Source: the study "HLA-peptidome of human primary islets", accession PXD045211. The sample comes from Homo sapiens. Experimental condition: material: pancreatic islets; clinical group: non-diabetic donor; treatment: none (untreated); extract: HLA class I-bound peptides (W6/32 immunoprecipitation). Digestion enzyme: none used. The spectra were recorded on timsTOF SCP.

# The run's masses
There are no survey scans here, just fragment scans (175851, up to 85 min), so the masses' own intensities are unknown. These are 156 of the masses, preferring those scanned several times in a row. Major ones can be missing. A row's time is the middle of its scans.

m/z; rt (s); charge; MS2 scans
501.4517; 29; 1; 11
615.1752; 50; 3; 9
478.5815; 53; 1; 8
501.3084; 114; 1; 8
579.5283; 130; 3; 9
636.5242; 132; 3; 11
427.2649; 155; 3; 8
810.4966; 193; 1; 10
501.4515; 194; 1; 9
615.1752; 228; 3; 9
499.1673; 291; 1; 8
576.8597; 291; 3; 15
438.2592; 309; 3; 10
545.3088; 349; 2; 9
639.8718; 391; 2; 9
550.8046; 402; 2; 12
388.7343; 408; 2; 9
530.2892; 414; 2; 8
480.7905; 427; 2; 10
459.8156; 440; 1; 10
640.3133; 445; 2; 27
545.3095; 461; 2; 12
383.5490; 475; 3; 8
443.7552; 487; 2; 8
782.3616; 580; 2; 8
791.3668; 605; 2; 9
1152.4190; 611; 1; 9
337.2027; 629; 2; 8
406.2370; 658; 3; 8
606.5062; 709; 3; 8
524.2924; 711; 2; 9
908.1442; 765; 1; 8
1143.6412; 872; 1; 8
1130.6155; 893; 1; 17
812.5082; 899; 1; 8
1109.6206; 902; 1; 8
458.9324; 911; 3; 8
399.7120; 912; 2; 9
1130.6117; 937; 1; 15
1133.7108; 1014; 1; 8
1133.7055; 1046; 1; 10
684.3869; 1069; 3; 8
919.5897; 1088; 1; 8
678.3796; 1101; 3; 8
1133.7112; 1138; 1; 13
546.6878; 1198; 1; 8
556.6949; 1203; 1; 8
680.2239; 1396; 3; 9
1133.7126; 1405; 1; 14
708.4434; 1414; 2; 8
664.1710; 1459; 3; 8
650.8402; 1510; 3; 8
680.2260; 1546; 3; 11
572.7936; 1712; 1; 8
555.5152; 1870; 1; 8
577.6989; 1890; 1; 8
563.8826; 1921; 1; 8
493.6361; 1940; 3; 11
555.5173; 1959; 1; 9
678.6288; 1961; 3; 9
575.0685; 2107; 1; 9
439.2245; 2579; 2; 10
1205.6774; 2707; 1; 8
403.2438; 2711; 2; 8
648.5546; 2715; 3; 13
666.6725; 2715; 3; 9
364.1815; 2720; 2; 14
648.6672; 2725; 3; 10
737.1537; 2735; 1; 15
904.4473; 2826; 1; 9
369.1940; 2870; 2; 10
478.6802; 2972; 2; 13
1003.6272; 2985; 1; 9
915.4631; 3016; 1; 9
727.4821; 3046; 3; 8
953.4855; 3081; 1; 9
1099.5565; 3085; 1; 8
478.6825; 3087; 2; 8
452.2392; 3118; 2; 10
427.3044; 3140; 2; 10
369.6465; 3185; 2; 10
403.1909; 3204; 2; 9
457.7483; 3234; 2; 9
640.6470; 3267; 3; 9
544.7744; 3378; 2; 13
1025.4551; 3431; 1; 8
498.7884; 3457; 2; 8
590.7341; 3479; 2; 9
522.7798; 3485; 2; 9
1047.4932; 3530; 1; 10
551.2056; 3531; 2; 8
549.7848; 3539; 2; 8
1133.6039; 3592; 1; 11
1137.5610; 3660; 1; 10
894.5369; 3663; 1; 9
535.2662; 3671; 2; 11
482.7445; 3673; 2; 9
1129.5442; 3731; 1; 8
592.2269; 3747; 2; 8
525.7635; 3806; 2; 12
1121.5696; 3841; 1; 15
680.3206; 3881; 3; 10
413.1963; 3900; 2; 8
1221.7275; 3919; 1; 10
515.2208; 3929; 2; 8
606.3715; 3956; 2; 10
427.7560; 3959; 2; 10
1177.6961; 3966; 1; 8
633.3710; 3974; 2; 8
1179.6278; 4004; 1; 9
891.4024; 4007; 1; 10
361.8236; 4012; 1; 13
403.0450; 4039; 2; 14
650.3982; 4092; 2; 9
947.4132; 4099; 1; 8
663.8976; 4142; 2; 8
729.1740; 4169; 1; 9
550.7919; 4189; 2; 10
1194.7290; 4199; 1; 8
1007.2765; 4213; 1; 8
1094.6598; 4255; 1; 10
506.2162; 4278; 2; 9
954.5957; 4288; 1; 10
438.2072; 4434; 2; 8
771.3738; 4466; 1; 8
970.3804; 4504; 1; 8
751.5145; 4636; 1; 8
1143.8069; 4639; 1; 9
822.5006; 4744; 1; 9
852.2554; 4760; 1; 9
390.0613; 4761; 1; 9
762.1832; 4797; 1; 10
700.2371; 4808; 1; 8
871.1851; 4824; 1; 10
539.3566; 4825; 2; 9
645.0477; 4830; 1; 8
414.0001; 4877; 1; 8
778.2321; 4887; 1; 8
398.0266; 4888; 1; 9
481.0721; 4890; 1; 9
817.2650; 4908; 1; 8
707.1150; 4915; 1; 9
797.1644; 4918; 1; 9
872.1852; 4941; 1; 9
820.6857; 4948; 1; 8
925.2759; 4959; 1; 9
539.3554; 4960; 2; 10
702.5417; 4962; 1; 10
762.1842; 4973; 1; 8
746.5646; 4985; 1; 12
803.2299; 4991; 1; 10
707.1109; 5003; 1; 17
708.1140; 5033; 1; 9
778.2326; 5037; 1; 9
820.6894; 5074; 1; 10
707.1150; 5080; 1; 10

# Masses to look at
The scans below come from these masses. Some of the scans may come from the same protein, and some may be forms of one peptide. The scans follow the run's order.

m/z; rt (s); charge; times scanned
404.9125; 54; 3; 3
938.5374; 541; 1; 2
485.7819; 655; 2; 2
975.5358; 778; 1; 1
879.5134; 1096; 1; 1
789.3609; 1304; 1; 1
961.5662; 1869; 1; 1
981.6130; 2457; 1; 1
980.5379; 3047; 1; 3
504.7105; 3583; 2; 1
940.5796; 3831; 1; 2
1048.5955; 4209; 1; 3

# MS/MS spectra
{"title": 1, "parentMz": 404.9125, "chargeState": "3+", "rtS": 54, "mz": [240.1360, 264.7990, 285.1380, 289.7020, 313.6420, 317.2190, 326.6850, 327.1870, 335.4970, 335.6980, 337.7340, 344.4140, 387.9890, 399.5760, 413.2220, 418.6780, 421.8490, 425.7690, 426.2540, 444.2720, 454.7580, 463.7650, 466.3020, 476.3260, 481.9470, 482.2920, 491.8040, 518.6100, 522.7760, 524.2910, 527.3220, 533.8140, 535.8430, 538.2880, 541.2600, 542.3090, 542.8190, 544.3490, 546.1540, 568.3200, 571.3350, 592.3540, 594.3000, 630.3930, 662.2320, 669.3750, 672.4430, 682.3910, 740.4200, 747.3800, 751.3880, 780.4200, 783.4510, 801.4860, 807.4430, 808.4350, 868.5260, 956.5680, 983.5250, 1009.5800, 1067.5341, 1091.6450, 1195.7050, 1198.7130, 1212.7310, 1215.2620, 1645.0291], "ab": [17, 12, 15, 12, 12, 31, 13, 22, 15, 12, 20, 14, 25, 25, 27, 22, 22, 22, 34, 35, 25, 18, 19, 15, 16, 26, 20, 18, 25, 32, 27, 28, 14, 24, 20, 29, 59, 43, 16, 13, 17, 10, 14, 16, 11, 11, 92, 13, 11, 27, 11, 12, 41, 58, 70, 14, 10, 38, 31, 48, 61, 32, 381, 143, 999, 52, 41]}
Peptide call: KQFHKNIIGK [highly likely]
Annotated peaks: 240.1360 = b2-17, 317.2190 = y3, 326.6850 = b5-17^2, 527.3220 = y5-17, 533.8140 = b9^2, 542.8190 = y9^2, 544.3490 = y5, 669.3750 = b5, 672.4430 = y6, 956.5680 = y8, 1212.7310 = p

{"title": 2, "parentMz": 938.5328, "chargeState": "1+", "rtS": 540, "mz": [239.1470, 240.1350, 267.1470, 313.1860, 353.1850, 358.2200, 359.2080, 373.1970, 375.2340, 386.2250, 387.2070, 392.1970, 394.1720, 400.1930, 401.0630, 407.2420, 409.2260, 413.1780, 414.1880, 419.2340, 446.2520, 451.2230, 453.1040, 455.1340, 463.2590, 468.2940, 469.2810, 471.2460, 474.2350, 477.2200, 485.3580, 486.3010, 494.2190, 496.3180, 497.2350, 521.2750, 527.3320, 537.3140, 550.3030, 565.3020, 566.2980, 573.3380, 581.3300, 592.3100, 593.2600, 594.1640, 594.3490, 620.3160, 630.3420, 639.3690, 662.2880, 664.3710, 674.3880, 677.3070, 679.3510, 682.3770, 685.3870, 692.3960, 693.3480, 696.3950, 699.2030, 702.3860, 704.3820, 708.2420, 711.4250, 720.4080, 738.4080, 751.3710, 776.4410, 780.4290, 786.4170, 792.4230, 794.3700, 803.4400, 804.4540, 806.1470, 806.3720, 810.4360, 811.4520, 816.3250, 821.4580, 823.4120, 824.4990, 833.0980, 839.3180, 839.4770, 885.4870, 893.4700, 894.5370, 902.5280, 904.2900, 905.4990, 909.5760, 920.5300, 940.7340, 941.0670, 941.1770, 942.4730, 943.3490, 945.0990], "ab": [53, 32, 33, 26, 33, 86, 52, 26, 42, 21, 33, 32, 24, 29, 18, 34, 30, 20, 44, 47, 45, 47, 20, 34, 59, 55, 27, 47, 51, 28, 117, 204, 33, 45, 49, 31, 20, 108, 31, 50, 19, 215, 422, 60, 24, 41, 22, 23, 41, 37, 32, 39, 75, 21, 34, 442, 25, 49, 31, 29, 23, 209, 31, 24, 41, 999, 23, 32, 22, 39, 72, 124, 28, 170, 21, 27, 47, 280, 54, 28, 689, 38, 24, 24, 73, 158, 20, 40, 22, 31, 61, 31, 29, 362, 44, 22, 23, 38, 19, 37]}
Peptide call: KQTKSFTV [almost certain]
Annotated peaks: 468.2940 = b4-18, 469.2810 = b4-17, 486.3010 = b4, 573.3380 = b5, 581.3300 = y5, 664.3710 = y6-18, 682.3770 = y6, 702.3860 = b6-18, 720.4080 = b6, 792.4230 = y7-18, 803.4400 = b7-18, 804.4540 = b7-18+i, 810.4360 = y7, 811.4520 = y7+i, 821.4580 = b7, 920.5300 = p-18

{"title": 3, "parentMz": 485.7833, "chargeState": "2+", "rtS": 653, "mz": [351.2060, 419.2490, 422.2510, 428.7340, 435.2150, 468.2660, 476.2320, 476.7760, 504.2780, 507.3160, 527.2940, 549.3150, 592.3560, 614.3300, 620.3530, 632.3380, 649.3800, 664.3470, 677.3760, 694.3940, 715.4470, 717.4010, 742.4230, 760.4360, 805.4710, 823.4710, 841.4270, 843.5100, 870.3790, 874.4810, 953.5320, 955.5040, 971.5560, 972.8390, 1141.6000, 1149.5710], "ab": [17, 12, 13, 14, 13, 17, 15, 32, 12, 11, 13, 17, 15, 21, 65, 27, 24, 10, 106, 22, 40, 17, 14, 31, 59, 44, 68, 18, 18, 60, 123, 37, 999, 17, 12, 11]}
Peptide call: RPPPTAGKF [almost certain]
Annotated peaks: 476.7760 = p-18^2, 549.3150 = b5, 592.3560 = a6, 620.3530 = b6, 649.3800 = a7, 677.3760 = b7, 717.4010 = y7, 805.4710 = b8

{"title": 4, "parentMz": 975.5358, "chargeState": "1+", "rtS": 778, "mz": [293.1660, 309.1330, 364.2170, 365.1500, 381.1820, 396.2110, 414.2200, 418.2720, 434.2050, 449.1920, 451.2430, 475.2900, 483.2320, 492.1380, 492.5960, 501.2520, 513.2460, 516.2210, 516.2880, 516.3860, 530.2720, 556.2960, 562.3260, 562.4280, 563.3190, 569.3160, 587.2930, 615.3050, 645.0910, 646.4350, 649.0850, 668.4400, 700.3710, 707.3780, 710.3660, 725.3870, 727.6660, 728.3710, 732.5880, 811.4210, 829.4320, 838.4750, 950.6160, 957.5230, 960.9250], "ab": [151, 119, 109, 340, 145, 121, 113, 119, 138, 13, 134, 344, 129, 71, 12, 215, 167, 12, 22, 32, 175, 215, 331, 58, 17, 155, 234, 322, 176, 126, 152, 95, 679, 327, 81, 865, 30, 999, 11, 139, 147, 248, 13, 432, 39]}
Peptide call: HIYSGGITK [almost certain]
Annotated peaks: 365.1500 = internal YSGG, 414.2200 = b3, 418.2720 = y4, 475.2900 = y5, 483.2320 = b4-18, 501.2520 = b4, 562.3260 = y6, 587.2930 = a6, 615.3050 = b6, 707.3780 = y7-18, 710.3660 = b7-18, 725.3870 = y7, 728.3710 = b7, 811.4210 = b8-18, 829.4320 = b8, 838.4750 = y8, 957.5230 = p-18

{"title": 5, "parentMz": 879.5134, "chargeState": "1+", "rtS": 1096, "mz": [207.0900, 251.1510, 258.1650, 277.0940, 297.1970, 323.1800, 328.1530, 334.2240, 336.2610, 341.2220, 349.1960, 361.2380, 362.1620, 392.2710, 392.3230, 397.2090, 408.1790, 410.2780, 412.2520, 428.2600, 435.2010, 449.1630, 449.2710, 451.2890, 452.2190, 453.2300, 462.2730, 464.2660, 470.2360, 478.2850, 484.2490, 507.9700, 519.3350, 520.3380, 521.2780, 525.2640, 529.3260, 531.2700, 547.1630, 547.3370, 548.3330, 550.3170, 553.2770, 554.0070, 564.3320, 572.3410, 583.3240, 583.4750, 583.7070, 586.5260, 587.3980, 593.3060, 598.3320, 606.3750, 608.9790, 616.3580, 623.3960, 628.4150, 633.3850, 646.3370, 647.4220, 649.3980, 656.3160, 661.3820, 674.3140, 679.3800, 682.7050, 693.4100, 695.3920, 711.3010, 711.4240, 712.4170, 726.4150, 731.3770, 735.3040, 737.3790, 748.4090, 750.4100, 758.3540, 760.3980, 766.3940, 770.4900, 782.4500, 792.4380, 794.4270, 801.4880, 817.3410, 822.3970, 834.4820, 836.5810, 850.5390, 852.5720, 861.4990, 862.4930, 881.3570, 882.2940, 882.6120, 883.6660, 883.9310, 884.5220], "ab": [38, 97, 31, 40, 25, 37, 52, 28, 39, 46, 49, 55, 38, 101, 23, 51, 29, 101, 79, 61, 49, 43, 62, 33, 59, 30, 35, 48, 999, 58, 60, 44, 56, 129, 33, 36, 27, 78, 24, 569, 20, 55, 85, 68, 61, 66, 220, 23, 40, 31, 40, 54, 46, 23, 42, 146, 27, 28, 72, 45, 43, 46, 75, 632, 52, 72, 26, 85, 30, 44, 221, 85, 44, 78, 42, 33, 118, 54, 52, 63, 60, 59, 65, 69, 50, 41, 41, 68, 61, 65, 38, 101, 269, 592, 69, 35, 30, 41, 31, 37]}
Peptide call: PAKLHNSL [almost certain]
Annotated peaks: 251.1510 = internal LH, 297.1970 = b3, 392.2710 = b4-18, 410.2780 = b4, 452.2190 = y4-18, 453.2300 = y4-18+i, 470.2360 = y4, 519.3350 = a5, 529.3260 = b5-18, 547.3370 = b5, 548.3330 = b5+i, 583.3240 = y5, 633.3850 = a6, 661.3820 = b6, 693.4100 = y6-18, 711.4240 = y6, 712.4170 = y6+i, 731.3770 = b7-17, 748.4090 = b7, 782.4500 = y7, 861.4990 = p-18, 862.4930 = p-17

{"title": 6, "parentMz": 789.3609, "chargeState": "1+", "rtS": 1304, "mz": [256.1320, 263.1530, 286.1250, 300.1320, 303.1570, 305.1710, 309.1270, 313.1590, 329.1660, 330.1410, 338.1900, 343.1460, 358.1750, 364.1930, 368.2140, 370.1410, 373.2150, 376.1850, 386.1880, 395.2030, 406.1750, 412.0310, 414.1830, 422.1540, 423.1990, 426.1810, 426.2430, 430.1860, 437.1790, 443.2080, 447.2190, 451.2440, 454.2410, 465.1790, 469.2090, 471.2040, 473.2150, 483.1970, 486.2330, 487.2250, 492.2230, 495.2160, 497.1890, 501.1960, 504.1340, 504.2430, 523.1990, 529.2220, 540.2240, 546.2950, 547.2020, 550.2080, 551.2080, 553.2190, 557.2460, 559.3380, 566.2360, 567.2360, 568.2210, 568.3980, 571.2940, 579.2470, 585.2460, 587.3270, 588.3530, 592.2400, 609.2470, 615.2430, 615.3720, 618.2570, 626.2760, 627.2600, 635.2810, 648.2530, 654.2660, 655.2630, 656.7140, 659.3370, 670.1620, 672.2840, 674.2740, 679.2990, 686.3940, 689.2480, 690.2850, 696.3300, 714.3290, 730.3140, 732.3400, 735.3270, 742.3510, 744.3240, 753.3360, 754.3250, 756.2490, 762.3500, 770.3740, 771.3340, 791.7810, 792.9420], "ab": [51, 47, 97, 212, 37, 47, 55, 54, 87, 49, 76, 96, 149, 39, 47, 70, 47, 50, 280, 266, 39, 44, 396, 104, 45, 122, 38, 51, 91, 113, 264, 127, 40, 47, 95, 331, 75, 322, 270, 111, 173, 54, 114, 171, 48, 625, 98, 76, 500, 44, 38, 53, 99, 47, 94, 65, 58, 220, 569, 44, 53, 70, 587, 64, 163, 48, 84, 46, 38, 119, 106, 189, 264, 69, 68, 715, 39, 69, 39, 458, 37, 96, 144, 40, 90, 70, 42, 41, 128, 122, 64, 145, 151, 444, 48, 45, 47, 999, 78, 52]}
Peptide call: GPMGAGNSV [almost certain]
Annotated peaks: 286.1250 = b3, 300.1320 = internal GAGN, 330.1410 = internal AGNS, 343.1460 = b4, 358.1750 = y4-18, 376.1850 = y4, 386.1880 = a5, 414.1830 = b5, 443.2080 = a6, 447.2190 = y5, 471.2040 = b6, 486.2330 = y6-18, 487.2250 = y6-17, 504.2430 = y6, 557.2460 = a7, 567.2360 = b7-18, 568.2210 = b7-17, 585.2460 = b7, 618.2570 = y7-17, 635.2810 = y7, 654.2660 = b8-18, 655.2630 = b8-17, 672.2840 = b8, 714.3290 = y8-18, 732.3400 = y8

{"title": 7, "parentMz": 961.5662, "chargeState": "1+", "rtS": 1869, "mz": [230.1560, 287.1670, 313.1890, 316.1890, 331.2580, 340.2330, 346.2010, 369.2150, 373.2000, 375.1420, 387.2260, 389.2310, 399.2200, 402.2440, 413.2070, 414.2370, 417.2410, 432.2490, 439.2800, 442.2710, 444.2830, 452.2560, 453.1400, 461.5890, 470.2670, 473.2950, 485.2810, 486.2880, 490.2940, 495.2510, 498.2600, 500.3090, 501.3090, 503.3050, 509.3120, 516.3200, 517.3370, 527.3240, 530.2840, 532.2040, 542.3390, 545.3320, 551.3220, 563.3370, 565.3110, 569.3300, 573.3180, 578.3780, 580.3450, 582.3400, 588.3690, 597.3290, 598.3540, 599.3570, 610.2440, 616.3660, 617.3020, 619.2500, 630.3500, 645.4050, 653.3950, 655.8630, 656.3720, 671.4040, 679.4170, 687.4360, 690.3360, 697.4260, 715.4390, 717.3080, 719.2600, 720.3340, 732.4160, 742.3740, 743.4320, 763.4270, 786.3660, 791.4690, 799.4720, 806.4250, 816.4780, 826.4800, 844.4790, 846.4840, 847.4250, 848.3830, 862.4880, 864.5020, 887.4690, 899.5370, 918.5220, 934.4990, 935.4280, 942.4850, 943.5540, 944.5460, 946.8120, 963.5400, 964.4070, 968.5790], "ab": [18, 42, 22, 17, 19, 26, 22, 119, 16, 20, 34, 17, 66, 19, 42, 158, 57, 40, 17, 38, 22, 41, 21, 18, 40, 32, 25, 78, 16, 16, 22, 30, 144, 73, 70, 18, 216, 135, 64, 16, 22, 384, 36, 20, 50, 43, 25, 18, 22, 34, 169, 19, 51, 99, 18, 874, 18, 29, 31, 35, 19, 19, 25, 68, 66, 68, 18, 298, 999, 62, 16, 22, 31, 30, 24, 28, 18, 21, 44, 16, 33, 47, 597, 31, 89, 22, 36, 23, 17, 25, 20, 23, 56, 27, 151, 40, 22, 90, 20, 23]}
Peptide call: KTTTIAVEV [almost certain]
Annotated peaks: 230.1560 = b2, 316.1890 = internal TTI, 346.2010 = y3, 387.2260 = internal TTIA, 399.2200 = y4-18, 414.2370 = b4-18, 417.2410 = y4, 432.2490 = b4, 517.3370 = a5, 527.3240 = b5-18, 545.3320 = b5, 588.3690 = a6, 598.3540 = b6-18, 599.3570 = b6-17, 616.3660 = b6, 687.4360 = a7, 697.4260 = b7-18, 715.4390 = b7, 732.4160 = y7, 816.4780 = a8, 826.4800 = b8-18, 844.4790 = b8, 943.5540 = p-18, 944.5460 = p-17

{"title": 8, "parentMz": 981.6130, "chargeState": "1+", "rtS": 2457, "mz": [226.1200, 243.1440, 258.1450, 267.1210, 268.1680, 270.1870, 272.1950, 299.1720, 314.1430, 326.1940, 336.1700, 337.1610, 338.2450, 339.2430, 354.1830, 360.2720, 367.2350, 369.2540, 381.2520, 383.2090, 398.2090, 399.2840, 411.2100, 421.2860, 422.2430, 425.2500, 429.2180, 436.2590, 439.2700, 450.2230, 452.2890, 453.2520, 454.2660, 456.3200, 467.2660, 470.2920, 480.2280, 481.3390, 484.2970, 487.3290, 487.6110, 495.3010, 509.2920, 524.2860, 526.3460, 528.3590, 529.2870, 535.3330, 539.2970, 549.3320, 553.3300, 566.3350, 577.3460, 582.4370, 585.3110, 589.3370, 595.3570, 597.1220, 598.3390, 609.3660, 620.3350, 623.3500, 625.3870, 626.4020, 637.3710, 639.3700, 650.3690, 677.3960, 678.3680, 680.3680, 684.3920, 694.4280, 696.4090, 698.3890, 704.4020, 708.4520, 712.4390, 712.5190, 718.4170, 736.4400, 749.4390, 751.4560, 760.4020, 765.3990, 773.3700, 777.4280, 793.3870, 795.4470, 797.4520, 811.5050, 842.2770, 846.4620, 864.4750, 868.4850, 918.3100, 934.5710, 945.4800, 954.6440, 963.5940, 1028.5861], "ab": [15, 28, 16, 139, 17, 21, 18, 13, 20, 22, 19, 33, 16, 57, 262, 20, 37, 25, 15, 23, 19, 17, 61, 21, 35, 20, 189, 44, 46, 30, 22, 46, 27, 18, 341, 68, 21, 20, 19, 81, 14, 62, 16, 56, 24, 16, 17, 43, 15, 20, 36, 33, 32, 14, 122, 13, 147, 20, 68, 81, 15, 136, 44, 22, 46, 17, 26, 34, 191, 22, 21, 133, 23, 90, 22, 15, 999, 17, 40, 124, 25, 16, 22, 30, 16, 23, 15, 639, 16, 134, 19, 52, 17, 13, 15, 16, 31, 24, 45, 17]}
Peptide call: GLVPQQIKV [almost certain]
Annotated peaks: 270.1870 = b3, 339.2430 = a4, 354.1830 = internal PQQ, 367.2350 = b4, 453.2520 = internal VPQQ, 467.2660 = internal PQQI, 470.2920 = y4-17, 487.3290 = y4, 495.3010 = b5, 595.3570 = a6, 623.3500 = b6, 708.4520 = a7, 712.4390 = y6, 718.4170 = b7-18, 736.4400 = b7, 811.5050 = y7, 963.5940 = p-18

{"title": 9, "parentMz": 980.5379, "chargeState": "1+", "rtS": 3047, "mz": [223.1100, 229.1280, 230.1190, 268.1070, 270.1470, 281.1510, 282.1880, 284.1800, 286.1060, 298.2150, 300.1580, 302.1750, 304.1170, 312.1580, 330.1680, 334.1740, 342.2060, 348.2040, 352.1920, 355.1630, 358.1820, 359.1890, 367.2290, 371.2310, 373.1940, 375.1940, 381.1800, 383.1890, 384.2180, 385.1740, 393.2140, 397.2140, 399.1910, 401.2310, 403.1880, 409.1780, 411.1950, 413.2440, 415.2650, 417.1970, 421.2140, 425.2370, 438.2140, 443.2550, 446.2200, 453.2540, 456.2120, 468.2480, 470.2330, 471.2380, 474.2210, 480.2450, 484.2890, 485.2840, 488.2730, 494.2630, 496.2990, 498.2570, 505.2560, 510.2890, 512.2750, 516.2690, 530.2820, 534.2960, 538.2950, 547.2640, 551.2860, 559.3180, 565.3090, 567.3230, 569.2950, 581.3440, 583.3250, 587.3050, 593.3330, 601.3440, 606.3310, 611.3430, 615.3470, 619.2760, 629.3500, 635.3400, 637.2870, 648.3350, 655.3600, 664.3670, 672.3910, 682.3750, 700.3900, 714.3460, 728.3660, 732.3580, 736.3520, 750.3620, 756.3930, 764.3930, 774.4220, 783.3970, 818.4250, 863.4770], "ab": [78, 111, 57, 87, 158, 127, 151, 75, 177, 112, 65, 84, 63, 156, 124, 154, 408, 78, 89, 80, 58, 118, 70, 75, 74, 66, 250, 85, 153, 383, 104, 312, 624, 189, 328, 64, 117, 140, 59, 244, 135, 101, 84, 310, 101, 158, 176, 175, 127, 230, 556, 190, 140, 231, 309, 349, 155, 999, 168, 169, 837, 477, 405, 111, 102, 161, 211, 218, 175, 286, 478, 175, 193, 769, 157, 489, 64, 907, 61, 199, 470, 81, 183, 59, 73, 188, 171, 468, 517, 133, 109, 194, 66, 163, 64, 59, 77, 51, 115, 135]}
Peptide call: ILDTSVAYV [almost certain]
Annotated peaks: 281.1510 = y2, 286.1060 = internal DTS-18, 304.1170 = internal DTS, 312.1580 = internal LDT-18, 330.1680 = internal LDT, 334.1740 = y3-18, 342.2060 = b3, 352.1920 = y3, 403.1880 = internal DTSV, 415.2650 = a4, 417.1970 = internal LDTS, 421.2140 = internal SVAY, 425.2370 = b4-18, 443.2550 = b4, 512.2750 = b5-18, 530.2820 = b5, 538.2950 = y5, 611.3430 = b6-18, 629.3500 = b6, 672.3910 = a7, 682.3750 = b7-18, 700.3900 = b7, 736.3520 = y7-18, 863.4770 = b8

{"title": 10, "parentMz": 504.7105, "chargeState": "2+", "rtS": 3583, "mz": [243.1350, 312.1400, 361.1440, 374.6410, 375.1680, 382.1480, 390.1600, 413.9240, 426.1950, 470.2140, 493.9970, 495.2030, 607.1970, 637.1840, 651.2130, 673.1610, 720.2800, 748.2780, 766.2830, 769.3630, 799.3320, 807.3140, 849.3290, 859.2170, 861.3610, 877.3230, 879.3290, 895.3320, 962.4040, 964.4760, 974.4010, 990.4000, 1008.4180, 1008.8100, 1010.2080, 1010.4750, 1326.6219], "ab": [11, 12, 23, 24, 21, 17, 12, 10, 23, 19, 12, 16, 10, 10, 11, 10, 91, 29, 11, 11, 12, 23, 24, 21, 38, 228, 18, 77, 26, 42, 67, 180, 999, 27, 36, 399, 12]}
Peptide call: no reliable match

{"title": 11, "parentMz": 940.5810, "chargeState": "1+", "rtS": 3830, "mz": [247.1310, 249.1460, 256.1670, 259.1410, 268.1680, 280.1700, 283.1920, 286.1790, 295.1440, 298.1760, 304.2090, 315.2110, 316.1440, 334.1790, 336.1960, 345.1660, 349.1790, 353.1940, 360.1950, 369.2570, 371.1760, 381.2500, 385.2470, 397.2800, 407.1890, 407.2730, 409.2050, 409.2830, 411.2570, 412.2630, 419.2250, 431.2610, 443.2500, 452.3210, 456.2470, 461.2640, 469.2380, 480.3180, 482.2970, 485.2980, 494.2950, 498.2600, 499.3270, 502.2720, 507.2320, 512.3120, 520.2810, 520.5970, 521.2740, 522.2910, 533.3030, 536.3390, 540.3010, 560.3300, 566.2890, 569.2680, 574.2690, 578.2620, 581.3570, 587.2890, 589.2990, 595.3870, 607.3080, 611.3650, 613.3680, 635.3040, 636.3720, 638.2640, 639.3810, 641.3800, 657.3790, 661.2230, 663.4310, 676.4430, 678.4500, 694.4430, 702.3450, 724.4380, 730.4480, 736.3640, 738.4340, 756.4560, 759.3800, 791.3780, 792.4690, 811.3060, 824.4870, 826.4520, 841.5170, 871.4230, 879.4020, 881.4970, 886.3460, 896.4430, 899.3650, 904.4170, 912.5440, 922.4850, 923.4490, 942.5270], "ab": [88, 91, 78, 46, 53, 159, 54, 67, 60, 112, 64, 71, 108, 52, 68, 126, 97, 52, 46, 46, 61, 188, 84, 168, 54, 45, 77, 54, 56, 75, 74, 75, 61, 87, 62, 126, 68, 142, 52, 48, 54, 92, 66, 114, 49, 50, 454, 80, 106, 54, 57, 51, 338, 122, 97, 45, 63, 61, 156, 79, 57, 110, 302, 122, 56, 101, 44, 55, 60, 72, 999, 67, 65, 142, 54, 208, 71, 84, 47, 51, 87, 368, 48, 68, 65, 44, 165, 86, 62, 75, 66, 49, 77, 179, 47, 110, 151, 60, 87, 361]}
Peptide call: ALVPVTIEV [almost certain]
Annotated peaks: 247.1310 = y2, 280.1700 = internal PVT-18, 298.1760 = internal PVT, 381.2500 = b4, 409.2830 = internal LVPV, 411.2570 = internal PVTI, 443.2500 = y4-18, 452.3210 = a5, 461.2640 = y4, 480.3180 = b5, 540.3010 = internal PVTIE, 560.3300 = y5, 581.3570 = b6, 639.3810 = y6-18, 657.3790 = y6, 676.4430 = b7-18, 694.4430 = b7, 738.4340 = y7-18, 756.4560 = y7

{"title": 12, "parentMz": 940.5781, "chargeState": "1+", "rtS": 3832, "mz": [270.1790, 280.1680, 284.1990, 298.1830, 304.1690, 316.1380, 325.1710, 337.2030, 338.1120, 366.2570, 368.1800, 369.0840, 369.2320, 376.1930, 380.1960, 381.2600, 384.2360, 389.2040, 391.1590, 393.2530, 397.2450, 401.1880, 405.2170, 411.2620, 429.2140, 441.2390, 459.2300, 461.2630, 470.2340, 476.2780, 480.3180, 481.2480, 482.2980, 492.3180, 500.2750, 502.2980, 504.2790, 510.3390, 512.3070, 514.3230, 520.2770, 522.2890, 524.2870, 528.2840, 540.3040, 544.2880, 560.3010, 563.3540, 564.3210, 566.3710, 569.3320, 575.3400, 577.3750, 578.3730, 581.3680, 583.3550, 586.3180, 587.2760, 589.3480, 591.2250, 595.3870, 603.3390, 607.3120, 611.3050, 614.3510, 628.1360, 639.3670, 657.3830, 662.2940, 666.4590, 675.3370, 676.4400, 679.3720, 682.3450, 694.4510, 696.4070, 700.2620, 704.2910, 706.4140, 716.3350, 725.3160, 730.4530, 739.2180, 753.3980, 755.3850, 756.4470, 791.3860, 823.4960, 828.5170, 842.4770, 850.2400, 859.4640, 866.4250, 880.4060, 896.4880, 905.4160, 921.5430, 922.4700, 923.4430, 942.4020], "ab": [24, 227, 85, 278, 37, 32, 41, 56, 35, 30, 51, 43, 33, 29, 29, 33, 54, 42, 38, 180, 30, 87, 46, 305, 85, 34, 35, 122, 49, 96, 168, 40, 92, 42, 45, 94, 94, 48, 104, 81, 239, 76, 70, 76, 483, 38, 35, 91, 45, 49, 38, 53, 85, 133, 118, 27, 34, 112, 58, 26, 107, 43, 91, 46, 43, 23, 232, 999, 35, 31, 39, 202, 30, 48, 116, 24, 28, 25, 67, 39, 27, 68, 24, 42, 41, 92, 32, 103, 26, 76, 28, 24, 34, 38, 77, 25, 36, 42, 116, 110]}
The same precursor as scan 11 and at about the same time. The peaks in common include scan 11's b5, b6, b7, y4, y6 and y7.
Peptide call: ALVPVTIEV [almost certain]
Annotated peaks: 284.1990 = b3, 397.2450 = internal VPVT, 411.2620 = internal PVTI, 461.2630 = y4, 480.3180 = b5, 540.3040 = internal PVTIE, 563.3540 = b6-18, 581.3680 = b6, 639.3670 = y6-18, 657.3830 = y6, 666.4590 = a7, 676.4400 = b7-18, 694.4510 = b7, 756.4470 = y7, 823.4960 = b8

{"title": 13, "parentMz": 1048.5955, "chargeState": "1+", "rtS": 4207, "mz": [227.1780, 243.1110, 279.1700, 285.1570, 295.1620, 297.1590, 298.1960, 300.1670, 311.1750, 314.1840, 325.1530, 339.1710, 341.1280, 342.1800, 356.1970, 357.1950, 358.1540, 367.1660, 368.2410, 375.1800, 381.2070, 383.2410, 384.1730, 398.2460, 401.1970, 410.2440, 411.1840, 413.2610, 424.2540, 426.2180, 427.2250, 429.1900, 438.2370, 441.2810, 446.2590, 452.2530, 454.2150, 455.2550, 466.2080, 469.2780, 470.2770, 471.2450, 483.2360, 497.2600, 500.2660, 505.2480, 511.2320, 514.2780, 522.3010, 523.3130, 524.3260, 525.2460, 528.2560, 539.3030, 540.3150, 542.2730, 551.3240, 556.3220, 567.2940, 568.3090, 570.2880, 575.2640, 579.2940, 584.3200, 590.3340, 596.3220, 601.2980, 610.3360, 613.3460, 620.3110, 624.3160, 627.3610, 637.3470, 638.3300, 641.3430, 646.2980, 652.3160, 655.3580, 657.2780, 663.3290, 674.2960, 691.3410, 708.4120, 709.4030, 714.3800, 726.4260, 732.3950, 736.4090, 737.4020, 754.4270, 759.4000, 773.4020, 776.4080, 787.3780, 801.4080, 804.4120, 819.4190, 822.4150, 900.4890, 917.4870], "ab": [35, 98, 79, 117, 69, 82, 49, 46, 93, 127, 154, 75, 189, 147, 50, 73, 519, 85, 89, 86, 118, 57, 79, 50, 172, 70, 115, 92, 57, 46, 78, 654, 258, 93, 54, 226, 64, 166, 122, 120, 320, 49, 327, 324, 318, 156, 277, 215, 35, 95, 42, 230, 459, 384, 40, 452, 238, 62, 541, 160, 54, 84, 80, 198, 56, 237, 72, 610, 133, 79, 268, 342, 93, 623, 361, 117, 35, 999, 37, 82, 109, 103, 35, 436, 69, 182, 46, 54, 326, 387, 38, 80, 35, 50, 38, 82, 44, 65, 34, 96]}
Peptide call: LLWGNAVYL [almost certain]
Annotated peaks: 227.1780 = b2, 243.1110 = internal GNA, 285.1570 = internal NAV, 295.1620 = y2, 342.1800 = internal GNAV, 357.1950 = internal LWG, 358.1540 = internal WGN, 413.2610 = b3, 429.1900 = internal WGNA, 470.2770 = b4, 556.3220 = a5, 567.2940 = b5-17, 584.3200 = b5, 627.3610 = a6, 637.3470 = b6-18, 638.3300 = b6-17, 655.3580 = b6, 726.4260 = a7, 736.4090 = b7-18, 737.4020 = b7-17, 754.4270 = b7, 822.4150 = y7, 917.4870 = b8

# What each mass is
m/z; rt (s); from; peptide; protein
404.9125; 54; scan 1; KQFHKNIIGK; HDLBP
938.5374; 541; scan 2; KQTKSFTV; HDLBP
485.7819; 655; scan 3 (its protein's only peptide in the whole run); RPPPTAGKF; PYROXD1 (rests on one peptide)
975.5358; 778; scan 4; HIYSGGITK; TMC5
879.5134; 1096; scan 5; PAKLHNSL; HDLBP
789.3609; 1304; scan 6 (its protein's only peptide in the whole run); GPMGAGNSV; NCOA6 (rests on one peptide)
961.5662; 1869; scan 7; KTTTIAVEV; HDLBP
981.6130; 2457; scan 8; GLVPQQIKV; HDLBP
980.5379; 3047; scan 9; ILDTSVAYV; KIF1B
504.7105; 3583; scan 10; unassigned; -
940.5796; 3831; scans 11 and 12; ALVPVTIEV; HDLBP
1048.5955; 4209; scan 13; LLWGNAVYL; KIF1B

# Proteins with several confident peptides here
- Scans 1, 2, 5, 7, 8, 11 and 12: 6 peptides of Vigilin (HDLBP, Q00341). These scans cover residues 18-26, 294-302, 590-599, 661-668, 723-730 and 969-977 of its 1268 residues.
- Scans 9 and 13: 2 peptides of Kinesin-like protein KIF1B (KIF1B, O60333). These scans cover residues 765-773 and 1464-1472 of its 1816 residues.